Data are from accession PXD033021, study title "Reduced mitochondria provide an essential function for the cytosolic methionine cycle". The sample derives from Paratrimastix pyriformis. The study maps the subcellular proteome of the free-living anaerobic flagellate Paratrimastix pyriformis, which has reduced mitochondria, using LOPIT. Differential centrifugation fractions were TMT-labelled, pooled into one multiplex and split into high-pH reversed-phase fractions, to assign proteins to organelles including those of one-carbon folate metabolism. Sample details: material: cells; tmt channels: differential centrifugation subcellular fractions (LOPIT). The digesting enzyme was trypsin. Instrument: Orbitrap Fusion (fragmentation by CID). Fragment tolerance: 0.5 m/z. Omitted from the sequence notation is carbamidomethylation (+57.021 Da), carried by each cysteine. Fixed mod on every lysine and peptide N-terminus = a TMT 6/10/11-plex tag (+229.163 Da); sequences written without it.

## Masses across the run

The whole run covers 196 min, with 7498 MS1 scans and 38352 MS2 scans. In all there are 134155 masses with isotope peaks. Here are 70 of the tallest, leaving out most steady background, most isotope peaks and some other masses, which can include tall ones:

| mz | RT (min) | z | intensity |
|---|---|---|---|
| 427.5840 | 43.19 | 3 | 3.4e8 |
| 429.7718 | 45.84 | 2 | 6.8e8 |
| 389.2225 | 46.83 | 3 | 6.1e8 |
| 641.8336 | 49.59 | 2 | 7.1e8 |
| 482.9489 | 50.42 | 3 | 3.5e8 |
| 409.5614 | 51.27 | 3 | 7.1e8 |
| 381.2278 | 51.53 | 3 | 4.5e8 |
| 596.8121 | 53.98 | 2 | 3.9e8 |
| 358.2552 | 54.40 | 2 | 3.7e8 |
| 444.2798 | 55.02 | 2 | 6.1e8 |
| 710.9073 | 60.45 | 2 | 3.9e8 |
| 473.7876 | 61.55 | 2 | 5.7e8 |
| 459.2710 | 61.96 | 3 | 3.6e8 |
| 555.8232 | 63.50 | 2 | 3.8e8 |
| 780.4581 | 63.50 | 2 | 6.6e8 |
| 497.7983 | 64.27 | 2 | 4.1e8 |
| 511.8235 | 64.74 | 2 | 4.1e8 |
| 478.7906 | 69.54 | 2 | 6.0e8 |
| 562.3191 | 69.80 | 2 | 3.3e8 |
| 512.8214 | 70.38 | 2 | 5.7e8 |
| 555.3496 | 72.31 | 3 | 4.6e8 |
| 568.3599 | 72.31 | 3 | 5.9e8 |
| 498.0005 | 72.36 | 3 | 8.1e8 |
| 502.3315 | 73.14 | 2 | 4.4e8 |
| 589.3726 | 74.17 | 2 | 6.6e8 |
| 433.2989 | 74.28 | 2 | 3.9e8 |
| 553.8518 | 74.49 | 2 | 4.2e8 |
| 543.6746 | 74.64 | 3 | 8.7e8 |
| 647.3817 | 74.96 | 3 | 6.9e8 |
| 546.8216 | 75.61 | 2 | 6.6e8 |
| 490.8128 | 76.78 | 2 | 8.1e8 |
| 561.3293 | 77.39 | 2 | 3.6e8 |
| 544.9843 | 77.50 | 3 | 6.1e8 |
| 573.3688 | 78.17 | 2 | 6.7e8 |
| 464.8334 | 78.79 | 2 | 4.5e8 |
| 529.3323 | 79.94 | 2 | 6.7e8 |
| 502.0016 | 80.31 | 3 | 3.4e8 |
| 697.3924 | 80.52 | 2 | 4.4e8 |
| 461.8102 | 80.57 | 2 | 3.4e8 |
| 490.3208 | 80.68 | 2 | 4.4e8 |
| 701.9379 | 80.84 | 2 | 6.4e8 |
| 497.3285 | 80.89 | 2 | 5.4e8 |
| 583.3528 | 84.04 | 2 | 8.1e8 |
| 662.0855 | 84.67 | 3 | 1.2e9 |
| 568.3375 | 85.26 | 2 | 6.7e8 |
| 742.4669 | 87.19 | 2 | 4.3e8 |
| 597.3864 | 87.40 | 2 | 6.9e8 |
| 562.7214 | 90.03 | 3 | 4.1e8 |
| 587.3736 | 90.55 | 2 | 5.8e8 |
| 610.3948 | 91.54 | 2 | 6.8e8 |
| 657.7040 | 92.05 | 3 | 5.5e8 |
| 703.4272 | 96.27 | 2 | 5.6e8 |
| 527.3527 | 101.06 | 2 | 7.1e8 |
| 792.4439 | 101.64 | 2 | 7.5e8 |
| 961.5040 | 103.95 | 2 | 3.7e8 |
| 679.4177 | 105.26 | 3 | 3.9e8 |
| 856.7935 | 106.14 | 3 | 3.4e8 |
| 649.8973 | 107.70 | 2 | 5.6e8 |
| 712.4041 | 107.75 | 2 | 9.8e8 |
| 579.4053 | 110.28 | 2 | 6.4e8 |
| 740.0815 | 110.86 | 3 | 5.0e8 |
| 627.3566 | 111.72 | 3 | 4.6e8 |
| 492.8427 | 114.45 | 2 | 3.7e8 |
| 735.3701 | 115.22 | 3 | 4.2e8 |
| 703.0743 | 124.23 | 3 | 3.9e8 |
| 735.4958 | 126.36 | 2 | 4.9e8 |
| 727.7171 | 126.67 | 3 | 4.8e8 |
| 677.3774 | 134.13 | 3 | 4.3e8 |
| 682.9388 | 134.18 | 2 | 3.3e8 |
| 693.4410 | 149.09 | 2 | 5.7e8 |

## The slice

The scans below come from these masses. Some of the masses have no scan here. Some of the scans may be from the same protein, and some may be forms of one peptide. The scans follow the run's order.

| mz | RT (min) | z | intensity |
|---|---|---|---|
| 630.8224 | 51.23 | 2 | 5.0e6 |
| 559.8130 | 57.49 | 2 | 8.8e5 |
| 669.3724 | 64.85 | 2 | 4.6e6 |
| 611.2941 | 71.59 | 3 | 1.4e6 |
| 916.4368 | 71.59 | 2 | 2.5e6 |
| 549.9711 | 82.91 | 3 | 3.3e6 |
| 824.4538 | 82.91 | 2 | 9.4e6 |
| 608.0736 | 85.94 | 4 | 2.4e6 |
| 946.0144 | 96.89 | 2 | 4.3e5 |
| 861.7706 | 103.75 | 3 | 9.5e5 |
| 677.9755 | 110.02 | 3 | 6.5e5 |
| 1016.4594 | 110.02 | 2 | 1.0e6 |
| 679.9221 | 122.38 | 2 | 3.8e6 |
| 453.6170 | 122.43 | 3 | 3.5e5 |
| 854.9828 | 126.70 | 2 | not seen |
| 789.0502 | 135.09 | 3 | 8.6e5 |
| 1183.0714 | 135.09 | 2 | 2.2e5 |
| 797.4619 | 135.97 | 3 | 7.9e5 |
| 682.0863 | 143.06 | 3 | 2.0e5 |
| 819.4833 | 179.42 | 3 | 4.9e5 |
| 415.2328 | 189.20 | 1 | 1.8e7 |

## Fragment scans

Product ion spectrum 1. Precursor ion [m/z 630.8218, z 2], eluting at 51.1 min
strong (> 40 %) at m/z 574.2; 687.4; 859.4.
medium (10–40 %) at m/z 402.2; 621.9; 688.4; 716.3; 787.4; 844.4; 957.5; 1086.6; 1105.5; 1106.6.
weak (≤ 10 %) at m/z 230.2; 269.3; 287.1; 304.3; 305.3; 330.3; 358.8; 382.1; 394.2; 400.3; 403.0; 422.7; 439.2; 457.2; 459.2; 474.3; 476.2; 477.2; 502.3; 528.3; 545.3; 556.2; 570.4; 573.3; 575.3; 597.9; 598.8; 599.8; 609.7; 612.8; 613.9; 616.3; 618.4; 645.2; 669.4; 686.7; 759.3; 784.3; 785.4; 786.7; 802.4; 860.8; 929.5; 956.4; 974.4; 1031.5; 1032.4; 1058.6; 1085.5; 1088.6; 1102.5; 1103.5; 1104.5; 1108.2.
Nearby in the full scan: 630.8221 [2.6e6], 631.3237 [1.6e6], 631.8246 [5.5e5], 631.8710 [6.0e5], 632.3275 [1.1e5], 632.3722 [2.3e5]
What each peak is:
- y2, 304.3
- b2, 402.2
- y4-NH3, 457.2
- y4, 474.3
- y5-NH3, 528.3
- y5, 545.3
- b4, 574.2
- b4 M+1, 575.3
- y6, 616.3
- prec-H2O²⁺, 621.9
- b5, 645.2
- y7, 687.4
- y7 M+1, 688.4
- b6, 716.3
- y8-H2O, 784.3
- b7, 787.4
- b8, 844.4
- y9, 859.4
- b9, 957.5
- y10, 974.4
- a10, 1058.6
- b10, 1086.6
Possible peptides:
1. GDGDAAAGLER [99%]

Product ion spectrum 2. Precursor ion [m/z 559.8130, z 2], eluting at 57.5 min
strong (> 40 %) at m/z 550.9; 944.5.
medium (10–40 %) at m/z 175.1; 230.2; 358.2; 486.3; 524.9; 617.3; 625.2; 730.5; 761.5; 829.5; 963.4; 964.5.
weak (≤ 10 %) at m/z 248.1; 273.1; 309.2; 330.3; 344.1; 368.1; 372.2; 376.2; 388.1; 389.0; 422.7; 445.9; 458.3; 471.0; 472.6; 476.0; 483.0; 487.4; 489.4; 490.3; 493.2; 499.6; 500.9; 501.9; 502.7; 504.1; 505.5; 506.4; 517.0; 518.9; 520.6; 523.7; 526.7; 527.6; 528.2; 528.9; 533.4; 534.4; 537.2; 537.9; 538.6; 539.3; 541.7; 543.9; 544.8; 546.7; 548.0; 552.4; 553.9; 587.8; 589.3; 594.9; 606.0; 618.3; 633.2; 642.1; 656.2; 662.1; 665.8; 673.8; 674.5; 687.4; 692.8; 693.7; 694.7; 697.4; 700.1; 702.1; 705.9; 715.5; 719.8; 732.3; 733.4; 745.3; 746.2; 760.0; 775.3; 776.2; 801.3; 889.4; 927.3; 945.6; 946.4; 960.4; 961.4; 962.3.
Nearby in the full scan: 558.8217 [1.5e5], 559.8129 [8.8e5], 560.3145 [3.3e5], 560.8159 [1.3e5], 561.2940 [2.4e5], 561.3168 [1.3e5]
What each peak is:
- y1, 175.1
- y2-NH3, 273.1
- a1, 330.3
- b1, 358.2
- a2, 458.3
- b2, 486.3
- b2 M+1, 487.4
- prec-H2O²⁺, 550.9
- b3, 617.3
- b3 M+1, 618.3
- b4, 730.5
- y6, 761.5
- b5, 829.5
- b6, 944.5
- b6 M+1, 945.6
Possible peptides:
1. QQMLVDR [98%]

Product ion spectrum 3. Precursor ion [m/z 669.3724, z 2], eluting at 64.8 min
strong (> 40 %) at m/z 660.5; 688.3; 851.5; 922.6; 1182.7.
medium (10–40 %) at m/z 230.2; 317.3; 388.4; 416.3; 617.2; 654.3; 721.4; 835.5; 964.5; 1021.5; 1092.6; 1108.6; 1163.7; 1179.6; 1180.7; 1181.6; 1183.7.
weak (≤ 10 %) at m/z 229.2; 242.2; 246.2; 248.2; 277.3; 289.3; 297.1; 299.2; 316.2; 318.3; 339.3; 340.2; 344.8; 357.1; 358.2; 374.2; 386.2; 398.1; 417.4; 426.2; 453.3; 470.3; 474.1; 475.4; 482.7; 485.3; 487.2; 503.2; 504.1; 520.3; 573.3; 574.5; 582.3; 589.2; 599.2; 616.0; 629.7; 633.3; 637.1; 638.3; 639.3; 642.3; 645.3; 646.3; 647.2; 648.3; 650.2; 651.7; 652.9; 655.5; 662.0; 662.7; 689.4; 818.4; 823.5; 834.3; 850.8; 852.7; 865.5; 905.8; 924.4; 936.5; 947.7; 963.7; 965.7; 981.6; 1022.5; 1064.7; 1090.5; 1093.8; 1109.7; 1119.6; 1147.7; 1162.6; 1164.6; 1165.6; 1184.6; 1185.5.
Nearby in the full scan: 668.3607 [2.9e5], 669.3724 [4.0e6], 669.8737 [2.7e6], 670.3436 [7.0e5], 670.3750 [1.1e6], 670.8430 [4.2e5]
What each peak is:
- y2-NH3, 229.2
- y2, 246.2
- a1, 289.3
- b1, 317.3
- y3-NH3, 357.1
- y3-NH3 M+1, 358.2
- y3, 374.2
- a2, 388.4
- b2-H2O, 398.1
- b2, 416.3
- b2 M+1, 417.4
- y4-NH3, 470.3
- a3, 475.4
- y4, 487.2
- b3, 503.2
- b3 M+1, 504.1
- b4, 617.2
- y5-NH3, 633.3
- y5, 650.2
- prec-H2O²⁺, 660.5
- b5, 688.3
- b5 M+1, 689.4
- y6, 721.4
- y7-NH3, 818.4
- b6-NH3, 834.3
- y7, 835.5
- b6, 851.5
- y8, 922.6
- b7, 964.5
- b7 M+1, 965.7
- y9, 1021.5
- y9 M+1, 1022.5
- b8, 1092.6
- b8 M+1, 1093.8
- b9, 1163.7
- b9 M+1, 1164.6
Possible peptides:
1. SVSNAYLQAR [99%]

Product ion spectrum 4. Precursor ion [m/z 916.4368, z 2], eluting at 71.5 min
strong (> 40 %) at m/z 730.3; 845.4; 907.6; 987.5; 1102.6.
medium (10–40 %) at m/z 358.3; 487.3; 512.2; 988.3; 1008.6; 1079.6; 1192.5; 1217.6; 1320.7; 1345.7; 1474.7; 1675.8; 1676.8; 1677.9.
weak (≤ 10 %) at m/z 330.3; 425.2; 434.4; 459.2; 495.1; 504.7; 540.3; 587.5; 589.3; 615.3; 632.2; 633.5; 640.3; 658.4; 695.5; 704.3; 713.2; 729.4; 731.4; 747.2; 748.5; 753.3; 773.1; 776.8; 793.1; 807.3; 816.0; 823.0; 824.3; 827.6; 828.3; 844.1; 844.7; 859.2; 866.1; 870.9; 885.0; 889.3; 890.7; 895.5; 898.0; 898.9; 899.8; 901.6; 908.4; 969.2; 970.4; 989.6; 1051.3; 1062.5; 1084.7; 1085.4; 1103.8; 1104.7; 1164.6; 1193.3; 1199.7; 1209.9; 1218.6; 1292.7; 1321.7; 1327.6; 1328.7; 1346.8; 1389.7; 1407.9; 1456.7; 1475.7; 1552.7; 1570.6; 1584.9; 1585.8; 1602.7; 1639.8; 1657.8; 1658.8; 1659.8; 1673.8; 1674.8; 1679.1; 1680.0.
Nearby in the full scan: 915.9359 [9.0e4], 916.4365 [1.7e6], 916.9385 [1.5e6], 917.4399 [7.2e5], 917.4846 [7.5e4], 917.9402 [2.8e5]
What each peak is:
- a1, 330.3
- b1, 358.3
- y3, 425.2
- a2, 459.2
- b2, 487.3
- y4, 512.2
- a3, 587.5
- b3, 615.3
- y5, 640.3
- b4-NH3, 713.2
- b4, 730.3
- b4 M+1, 731.4
- y6, 753.3
- b5-NH3, 828.3
- b5, 845.4
- prec-H2O²⁺, 907.6
- y8, 987.5
- y8 M+1, 988.3
- b6, 1008.6
- b7, 1079.6
- y9, 1102.6
- y9 M+1, 1103.8
- a8, 1164.6
- b8, 1192.5
- y10, 1217.6
- y10 M+1, 1218.6
- b9, 1320.7
- b9 M+1, 1321.7
- y11-H2O, 1327.6
- y11-NH3, 1328.7
- y11, 1345.7
- y11 M+1, 1346.8
- b10, 1407.9
- y12-H2O, 1456.7
- y12, 1474.7
- y12 M+1, 1475.7
- b11-H2O, 1552.7
- b11, 1570.6
- b12-H2O, 1639.8
- b12, 1657.8
- b12 M+1, 1658.8
Possible peptides:
1. QEQDDYALQSYSR [99%]

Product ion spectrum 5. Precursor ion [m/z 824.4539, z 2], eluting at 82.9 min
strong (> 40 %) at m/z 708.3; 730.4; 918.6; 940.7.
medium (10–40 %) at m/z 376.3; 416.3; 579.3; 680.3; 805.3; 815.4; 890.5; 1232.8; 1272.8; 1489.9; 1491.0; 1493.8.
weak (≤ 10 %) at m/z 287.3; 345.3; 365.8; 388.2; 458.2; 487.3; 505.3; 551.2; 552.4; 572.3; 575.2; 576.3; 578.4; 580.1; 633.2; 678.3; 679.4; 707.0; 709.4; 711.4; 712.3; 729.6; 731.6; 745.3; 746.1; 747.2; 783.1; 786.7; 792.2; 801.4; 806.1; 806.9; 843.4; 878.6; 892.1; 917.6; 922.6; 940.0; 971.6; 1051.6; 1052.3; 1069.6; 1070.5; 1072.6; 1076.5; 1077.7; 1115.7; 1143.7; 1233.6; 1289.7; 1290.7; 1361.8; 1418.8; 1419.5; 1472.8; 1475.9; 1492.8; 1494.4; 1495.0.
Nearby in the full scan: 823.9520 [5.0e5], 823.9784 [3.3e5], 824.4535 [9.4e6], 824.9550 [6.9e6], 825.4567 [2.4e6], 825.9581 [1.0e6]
What each peak is:
- b1, 287.3
- y5²⁺, 365.8
- y1, 376.3
- a2, 388.2
- b2, 416.3
- y2, 505.3
- a3, 551.2
- y3, 576.3
- b3, 579.3
- b3 M+1, 580.1
- y4, 633.2
- a4, 680.3
- b4, 708.3
- b4 M+1, 709.4
- y5, 730.4
- b5, 805.3
- prec-H2O²⁺, 815.4
- y6, 843.4
- a6, 890.5
- b6, 918.6
- y7, 940.7
- y8-H2O, 1051.6
- y8, 1069.6
- y8 M+1, 1070.5
- b8, 1072.6
- a9, 1115.7
- b9, 1143.7
- y9, 1232.8
- y9 M+1, 1233.6
- b10, 1272.8
- y10, 1361.8
Possible peptides:
1. GEYEPLPGAEK [99%]

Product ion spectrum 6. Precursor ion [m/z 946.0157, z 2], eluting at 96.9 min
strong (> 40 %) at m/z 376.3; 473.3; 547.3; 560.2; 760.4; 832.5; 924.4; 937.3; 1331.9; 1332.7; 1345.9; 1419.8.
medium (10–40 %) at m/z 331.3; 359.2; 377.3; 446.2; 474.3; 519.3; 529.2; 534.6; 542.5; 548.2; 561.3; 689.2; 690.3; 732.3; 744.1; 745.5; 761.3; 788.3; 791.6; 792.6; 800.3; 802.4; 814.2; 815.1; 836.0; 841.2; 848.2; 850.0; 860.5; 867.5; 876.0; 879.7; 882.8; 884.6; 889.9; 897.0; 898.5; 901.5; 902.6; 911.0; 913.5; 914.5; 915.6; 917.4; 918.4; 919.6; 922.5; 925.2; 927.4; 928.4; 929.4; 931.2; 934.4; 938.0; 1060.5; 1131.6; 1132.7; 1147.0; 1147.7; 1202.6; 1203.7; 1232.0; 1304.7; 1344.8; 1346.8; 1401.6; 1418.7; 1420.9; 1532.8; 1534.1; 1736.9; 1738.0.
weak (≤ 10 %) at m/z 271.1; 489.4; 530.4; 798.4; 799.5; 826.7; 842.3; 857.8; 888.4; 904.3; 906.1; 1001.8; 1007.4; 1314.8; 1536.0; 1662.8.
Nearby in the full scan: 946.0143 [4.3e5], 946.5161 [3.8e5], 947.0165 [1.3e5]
What each peak is:
- a1, 331.3
- b1, 359.2
- y1, 376.3
- y1 M+1, 377.3
- b2, 446.2
- y2, 473.3
- y2 M+1, 474.3
- a3, 519.3
- b3-H2O, 529.2
- b3, 547.3
- b3 M+1, 548.2
- y3, 560.2
- y3 M+1, 561.3
- b5, 745.5
- y5, 760.4
- y5 M+1, 761.3
- b6, 832.5
- prec-H2O²⁺, 937.3
- b8, 1131.6
- b9, 1202.6
- b10, 1331.9
- b10 M+1, 1332.7
- y10, 1344.8
- b11, 1418.7
- y12, 1532.8
Possible peptides:
1. ESTPTSIWAESPK [99%]

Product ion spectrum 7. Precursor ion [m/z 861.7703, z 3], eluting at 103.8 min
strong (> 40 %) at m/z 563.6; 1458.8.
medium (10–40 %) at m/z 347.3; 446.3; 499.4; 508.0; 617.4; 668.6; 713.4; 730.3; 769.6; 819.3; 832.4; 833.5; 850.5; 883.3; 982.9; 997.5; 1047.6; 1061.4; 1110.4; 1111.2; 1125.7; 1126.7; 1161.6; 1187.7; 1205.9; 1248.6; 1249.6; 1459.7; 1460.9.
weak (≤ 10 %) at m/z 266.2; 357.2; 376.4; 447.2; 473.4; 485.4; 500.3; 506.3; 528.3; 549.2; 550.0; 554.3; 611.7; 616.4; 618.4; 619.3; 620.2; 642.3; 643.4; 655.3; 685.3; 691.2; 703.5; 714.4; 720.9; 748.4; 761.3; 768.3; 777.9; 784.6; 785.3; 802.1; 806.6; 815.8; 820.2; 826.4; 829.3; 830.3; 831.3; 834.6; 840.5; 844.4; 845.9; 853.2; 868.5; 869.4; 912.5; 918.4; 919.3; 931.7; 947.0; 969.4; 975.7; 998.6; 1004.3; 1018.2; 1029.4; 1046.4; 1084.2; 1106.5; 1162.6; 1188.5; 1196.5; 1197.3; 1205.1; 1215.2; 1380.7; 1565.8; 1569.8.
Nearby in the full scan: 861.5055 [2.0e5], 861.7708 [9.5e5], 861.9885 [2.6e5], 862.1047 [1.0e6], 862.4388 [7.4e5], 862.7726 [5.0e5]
What each peak is:
- b7²⁺, 499.4
- b3, 528.3
- y4, 549.2
- y4 M+1, 550.0
- b8²⁺, 563.6
- y5, 620.2
- b10²⁺, 668.6
- y6, 691.2
- b5, 713.4
- b5 M+1, 714.4
- y13²⁺, 730.3
- b12²⁺, 769.6
- y7, 819.3
- b14²⁺, 883.3
- y8, 918.4
- b15²⁺, 947.0
- b16²⁺, 982.9
- b7, 997.5
- b7 M+1, 998.6
- b17²⁺, 1018.2
- b8, 1125.7
- b8 M+1, 1126.7
- y10, 1161.6
- y10 M+1, 1162.6
- b20²⁺, 1205.1
- y11, 1248.6
- y13, 1458.8
- y13 M+1, 1459.7
- y14-NH3, 1569.8
Possible peptides:
1. ANLNAFHQPLSDQVQAAMQDR [98%]

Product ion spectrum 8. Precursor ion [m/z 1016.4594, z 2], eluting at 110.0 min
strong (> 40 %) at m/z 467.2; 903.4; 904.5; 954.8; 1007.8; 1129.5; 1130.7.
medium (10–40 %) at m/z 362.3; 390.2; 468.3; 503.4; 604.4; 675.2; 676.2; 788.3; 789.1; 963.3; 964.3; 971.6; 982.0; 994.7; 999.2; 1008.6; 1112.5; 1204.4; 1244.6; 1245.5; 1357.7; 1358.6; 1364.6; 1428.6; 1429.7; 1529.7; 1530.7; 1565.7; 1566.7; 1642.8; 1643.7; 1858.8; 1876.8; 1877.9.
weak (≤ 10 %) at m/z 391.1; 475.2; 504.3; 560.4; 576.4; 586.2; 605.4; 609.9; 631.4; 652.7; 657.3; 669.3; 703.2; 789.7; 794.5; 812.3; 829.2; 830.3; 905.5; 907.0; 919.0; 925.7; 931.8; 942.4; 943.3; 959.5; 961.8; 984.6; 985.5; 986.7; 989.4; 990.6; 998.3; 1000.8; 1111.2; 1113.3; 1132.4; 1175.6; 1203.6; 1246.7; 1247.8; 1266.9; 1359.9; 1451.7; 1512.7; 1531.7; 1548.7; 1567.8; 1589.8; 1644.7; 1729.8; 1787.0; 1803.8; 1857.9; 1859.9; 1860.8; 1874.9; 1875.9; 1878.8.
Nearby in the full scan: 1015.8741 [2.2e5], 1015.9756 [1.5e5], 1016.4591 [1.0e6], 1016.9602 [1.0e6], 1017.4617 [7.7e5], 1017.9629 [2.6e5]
What each peak is:
- a1, 362.3
- b1, 390.2
- b1 M+1, 391.1
- y3, 467.2
- y3 M+1, 468.3
- a2, 475.2
- b2, 503.4
- b2 M+1, 504.3
- a3, 576.4
- b3-H2O, 586.2
- b3, 604.4
- b3 M+1, 605.4
- b4-H2O, 657.3
- y5, 669.3
- b4, 675.2
- b5, 788.3
- y6-NH3, 812.3
- y6, 829.2
- b6, 903.4
- prec-H2O²⁺, 1007.8
- y8-NH3, 1112.5
- y8, 1129.5
- a8, 1175.6
- b8, 1203.6
- y9, 1244.6
- y10, 1357.7
- y11, 1428.6
- y12-NH3, 1512.7
- y12, 1529.7
- b11-NH3, 1548.7
- b11, 1565.7
- y13, 1642.8
- b13, 1857.9
Possible peptides:
1. CLTAIDNWCSDYER [99%]

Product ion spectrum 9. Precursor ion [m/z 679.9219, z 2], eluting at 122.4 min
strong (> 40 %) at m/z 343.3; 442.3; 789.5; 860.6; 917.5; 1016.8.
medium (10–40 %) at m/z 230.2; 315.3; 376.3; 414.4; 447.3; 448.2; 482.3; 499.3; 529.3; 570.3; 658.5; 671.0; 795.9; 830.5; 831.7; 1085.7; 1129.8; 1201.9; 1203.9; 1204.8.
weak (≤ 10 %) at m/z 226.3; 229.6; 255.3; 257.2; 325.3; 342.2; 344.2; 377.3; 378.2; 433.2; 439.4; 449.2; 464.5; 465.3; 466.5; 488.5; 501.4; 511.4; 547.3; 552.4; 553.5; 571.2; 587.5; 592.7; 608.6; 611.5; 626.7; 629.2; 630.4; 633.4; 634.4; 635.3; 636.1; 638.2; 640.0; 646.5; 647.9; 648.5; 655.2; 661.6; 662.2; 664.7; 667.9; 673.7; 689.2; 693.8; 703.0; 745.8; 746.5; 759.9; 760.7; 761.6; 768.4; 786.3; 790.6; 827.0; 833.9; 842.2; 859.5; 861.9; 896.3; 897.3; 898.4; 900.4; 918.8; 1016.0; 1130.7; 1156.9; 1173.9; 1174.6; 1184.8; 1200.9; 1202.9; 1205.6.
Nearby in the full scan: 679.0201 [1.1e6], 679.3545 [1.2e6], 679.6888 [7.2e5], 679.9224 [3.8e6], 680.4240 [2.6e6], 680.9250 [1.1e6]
What each peak is:
- y2-NH3, 257.2
- a1, 315.3
- b1, 343.3
- a2, 414.4
- b2, 442.3
- y4-NH3, 482.3
- y4, 499.3
- a3, 501.4
- b3-H2O, 511.4
- b3, 529.3
- y5-H2O, 552.4
- y5, 570.3
- y5 M+1, 571.2
- a4, 648.5
- b4-H2O, 658.5
- prec-H2O²⁺, 671.0
- b5, 789.5
- b5 M+1, 790.6
- y7, 830.5
- b6, 860.6
- y8, 917.5
- y9, 1016.8
- b8, 1085.7
- b9, 1184.8
Possible peptides:
1. LVSFLAPQVR [99%]

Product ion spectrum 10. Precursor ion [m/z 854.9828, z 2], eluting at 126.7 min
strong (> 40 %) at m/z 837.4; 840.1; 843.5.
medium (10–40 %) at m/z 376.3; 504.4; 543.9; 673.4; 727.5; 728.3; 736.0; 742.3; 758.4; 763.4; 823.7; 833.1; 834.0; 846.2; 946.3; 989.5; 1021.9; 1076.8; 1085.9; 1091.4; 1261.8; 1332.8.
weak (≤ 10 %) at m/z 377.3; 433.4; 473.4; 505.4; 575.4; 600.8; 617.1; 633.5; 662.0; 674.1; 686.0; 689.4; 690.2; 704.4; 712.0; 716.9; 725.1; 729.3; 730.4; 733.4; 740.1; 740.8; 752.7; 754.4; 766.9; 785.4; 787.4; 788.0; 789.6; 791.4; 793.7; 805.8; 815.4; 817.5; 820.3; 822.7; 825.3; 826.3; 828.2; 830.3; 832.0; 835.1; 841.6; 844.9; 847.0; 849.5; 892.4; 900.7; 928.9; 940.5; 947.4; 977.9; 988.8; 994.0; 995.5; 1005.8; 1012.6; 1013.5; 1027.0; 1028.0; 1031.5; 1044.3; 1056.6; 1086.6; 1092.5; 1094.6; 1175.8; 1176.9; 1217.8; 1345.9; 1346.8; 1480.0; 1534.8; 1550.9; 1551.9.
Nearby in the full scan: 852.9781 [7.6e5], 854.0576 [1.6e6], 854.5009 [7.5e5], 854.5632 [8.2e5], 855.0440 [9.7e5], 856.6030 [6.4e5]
What each peak is:
- b4, 633.5
- b5, 704.4
- y7, 763.4
- a6, 789.6
- b6, 817.5
- prec-H2O²⁺, 846.2
- y8, 892.4
- y10, 1076.8
- b9-H2O, 1086.6
- b10, 1217.8
- y12, 1261.8
- y13, 1332.8
- b13, 1534.8
Possible peptides:
1. FAGQALETGLFVAR [90%]

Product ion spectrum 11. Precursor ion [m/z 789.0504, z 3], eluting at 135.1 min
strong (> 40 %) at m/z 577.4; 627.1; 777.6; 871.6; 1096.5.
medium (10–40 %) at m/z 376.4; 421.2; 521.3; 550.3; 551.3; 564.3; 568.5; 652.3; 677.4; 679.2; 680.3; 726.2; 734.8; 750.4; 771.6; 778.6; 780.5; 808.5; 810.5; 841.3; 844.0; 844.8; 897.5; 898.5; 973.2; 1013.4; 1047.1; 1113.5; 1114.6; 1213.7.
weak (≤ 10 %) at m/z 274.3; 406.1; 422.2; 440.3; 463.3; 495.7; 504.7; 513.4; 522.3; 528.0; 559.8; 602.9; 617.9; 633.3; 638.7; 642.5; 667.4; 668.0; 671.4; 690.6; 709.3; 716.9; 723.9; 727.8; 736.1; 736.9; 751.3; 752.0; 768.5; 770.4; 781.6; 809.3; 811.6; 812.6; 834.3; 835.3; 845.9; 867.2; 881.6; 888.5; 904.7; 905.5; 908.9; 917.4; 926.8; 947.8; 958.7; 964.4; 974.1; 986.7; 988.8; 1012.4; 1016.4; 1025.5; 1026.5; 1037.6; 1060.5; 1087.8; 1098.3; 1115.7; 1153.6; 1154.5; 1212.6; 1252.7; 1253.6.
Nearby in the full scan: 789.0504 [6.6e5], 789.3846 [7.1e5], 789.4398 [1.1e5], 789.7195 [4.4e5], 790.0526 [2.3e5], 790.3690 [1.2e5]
What each peak is:
- y2, 274.3
- y3, 421.2
- y3 M+1, 422.2
- b7²⁺, 513.4
- b2, 521.3
- y4, 550.3
- y4 M+1, 551.3
- b8²⁺, 577.4
- b9²⁺, 627.1
- b3, 652.3
- b10²⁺, 677.4
- y5, 679.2
- y5 M+1, 680.3
- b4, 709.3
- y12²⁺ or b11²⁺, 734.8
- y6, 750.4
- y6 M+1, 751.3
- b12²⁺, 808.5
- b5, 810.5
- b5 M+1, 811.6
- b13²⁺, 844.0
- y7 or b6, 897.5
- b15²⁺, 973.2
- y8, 1012.4
- b7, 1025.5
- b17²⁺, 1096.5
- y9, 1113.5
- y9 M+1, 1114.6
- b8, 1153.6
- b8 M+1, 1154.5
- y10, 1212.6
- b9, 1252.7
- b9 M+1, 1253.6
Possible peptides:
1. QYMGTSQQVTDFAEEFVR [99%]

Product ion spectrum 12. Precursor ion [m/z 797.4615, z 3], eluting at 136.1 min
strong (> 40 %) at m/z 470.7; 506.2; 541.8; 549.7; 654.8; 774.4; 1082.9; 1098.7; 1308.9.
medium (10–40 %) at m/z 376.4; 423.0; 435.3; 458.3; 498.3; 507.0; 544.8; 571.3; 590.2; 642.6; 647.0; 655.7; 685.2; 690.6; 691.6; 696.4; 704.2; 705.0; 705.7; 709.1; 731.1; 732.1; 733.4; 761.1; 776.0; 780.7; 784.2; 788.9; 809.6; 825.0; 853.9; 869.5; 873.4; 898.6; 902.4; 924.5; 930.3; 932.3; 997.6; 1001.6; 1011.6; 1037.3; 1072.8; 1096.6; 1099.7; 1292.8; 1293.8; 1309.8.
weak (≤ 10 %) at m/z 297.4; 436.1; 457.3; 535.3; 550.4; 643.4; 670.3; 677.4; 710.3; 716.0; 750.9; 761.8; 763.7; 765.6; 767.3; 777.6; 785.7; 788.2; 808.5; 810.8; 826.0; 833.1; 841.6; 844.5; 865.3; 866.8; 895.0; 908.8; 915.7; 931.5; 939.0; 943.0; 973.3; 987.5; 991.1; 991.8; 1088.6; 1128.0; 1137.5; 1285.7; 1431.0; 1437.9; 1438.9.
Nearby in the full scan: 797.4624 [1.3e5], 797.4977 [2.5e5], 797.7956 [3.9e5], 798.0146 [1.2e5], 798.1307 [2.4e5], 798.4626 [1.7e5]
What each peak is:
- y1, 376.4
- a3, 457.3
- b10²⁺, 541.8
- y9²⁺, 549.7
- b12²⁺, 647.0
- y11²⁺, 654.8
- y4, 677.4
- y12²⁺, 690.6
- b14²⁺, 731.1
- y5, 774.4
- y15-H2O²⁺, 788.2
- y16²⁺, 853.9
- b7, 869.5
- y6, 873.4
- y8, 1001.6
- b9, 1011.6
- y9, 1098.7
- y9 M+1, 1099.7
- b12, 1292.8
- b12 M+1, 1293.8
- y11, 1308.9
- y11 M+1, 1309.8
Possible peptides:
1. VGVEALAAAAPLPAGVPDADK [99%]

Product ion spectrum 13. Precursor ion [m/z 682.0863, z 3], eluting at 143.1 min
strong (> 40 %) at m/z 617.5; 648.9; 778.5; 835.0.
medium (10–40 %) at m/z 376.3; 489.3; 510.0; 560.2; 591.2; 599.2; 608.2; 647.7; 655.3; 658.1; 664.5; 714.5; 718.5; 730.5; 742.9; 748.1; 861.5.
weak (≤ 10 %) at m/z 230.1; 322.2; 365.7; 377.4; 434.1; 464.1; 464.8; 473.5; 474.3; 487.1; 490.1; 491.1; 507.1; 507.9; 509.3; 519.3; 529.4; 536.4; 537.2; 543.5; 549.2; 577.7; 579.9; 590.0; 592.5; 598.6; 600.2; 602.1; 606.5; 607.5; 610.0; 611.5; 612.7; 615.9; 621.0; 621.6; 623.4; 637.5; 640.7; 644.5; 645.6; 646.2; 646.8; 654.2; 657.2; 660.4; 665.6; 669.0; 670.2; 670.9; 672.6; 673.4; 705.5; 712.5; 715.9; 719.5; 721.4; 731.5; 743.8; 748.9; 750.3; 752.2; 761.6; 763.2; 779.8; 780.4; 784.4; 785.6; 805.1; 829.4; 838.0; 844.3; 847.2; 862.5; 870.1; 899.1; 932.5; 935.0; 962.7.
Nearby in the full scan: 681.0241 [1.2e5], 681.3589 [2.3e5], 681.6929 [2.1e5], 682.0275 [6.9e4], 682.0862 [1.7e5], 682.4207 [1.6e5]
What each peak is:
- y1, 376.3
- y1 M+1, 377.4
- y2, 489.3
- b11²⁺ or y10²⁺, 608.2
- y4, 617.5
- b12-H2O²⁺ or y11-H2O²⁺, 648.9
- y11²⁺ or b12²⁺, 658.1
- b13-H2O²⁺, 705.5
- b13²⁺, 714.5
- y5, 730.5
- y5 M+1, 731.5
- b14²⁺, 742.9
- b15²⁺, 778.5
- b16²⁺, 835.0
Possible peptides:
1. GTVGVSVVEGTVLGALK [99%]

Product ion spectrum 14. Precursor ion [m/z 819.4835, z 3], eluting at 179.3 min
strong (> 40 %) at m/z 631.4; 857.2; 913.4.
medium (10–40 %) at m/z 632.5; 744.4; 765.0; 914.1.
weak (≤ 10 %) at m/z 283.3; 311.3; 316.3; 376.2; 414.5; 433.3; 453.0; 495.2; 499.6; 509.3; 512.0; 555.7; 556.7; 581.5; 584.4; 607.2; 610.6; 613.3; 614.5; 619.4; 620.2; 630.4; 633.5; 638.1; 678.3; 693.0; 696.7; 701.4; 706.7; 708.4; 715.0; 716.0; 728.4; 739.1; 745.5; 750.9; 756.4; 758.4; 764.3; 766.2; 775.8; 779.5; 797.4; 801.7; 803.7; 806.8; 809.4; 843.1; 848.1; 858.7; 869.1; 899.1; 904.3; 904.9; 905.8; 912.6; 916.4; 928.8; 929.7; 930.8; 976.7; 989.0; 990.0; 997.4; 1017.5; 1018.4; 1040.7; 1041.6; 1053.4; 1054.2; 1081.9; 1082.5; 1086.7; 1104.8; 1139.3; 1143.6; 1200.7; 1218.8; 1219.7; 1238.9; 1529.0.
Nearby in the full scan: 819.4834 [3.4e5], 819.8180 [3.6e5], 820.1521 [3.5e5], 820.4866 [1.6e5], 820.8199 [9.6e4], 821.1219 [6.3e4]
What each peak is:
- y4²⁺, 316.3
- y1, 376.2
- y4-H2O, 613.3
- b3, 619.4
- y4, 631.4
- y4 M+1, 632.5
- b11²⁺, 715.0
- y5, 744.4
- y5 M+1, 745.5
- b12²⁺, 765.0
- b14²⁺, 857.2
- b15²⁺, 913.4
- y7, 928.8
- y7 M+1, 929.7
- b6, 1017.5
- b6 M+1, 1018.4
- b7, 1104.8
- b8-H2O, 1200.7
- b8, 1218.8
- b8 M+1, 1219.7
Possible peptides:
1. FLEWVLSNPGGVIALPTGK [99%]

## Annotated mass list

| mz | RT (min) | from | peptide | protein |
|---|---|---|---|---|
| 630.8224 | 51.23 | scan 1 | GDGDAAAGLER | Apoptosis antagonizing transcription factor (A0ABQ8U7U8) |
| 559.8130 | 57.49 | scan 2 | QQMLVDR | Apoptosis antagonizing transcription factor (A0ABQ8U7U8) |
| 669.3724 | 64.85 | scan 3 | SVSNAYLQAR | Glucosamine-6-phosphate deaminase 1 (A0ABQ8USP2) |
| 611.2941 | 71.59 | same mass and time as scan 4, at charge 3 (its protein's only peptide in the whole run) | QEQDDYALQSYSR | acetyl-CoA C-acetyltransferase (A0ABQ8U685) (rests on one peptide) |
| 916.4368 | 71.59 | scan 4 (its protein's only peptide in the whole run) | QEQDDYALQSYSR | acetyl-CoA C-acetyltransferase (A0ABQ8U685) (rests on one peptide) |
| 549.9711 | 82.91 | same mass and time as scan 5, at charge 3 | GEYEPLPGAEK | Right handed beta helix domain-containing protein (A0ABQ8UM34) |
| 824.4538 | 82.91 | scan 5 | GEYEPLPGAEK | Right handed beta helix domain-containing protein (A0ABQ8UM34) |
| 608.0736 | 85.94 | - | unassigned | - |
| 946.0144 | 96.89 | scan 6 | ESTPTSIWAESPK | Apoptosis antagonizing transcription factor (A0ABQ8U7U8) |
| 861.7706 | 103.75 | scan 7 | ANLNAFHQPLSDQVQAAMQDR | Apoptosis antagonizing transcription factor (A0ABQ8U7U8) |
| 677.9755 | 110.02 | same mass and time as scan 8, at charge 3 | CLTAIDNWCSDYER | Glucosamine-6-phosphate deaminase 1 (A0ABQ8USP2) |
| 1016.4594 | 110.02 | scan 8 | CLTAIDNWCSDYER | Glucosamine-6-phosphate deaminase 1 (A0ABQ8USP2) |
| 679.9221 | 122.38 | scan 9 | LVSFLAPQVR | Apoptosis antagonizing transcription factor (A0ABQ8U7U8) |
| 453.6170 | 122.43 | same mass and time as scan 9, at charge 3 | LVSFLAPQVR | Apoptosis antagonizing transcription factor (A0ABQ8U7U8) |
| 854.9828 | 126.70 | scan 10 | FAGQALETGLFVAR | Right handed beta helix domain-containing protein (A0ABQ8UM34) |
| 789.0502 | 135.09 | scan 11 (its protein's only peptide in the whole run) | QYMGTSQQVTDFAEEFVR | Uncharacterized protein (A0ABQ8UDP5) (rests on one peptide) |
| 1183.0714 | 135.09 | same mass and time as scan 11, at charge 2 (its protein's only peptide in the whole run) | QYMGTSQQVTDFAEEFVR | Uncharacterized protein (A0ABQ8UDP5) (rests on one peptide) |
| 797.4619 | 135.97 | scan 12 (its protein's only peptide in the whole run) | VGVEALAAAAPLPAGVPDADK | KxDL domain-containing protein (A0ABQ8UQS7) (rests on one peptide) |
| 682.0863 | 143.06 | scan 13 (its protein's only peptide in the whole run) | GTVGVSVVEGTVLGALK | IQ motif (A0ABQ8U9T2) (rests on one peptide) |
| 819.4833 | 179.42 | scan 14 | FLEWVLSNPGGVIALPTGK | Glucosamine-6-phosphate deaminase 1 (A0ABQ8USP2) |
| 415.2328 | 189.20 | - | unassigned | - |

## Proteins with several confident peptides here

- Scans 1, 2, 6, 7 and 9: 5 peptides of Apoptosis antagonizing transcription factor (PAPYR_9631, A0ABQ8U7U8). These scans cover residues 53-65, 274-294, 360-370, 394-400 and 416-425 of its 820 residues.
- Scans 3, 8 and 14: 3 peptides of Glucosamine-6-phosphate deaminase 1 (PAPYR_3177, A0ABQ8USP2). These scans cover residues 48-66, 208-221 and 492-501 of its 839 residues.
- Scans 5 and 10: 2 peptides of Right handed beta helix domain-containing protein (PAPYR_5098, A0ABQ8UM34). These scans cover residues 263-276 and 1017-1027 of its 1047 residues.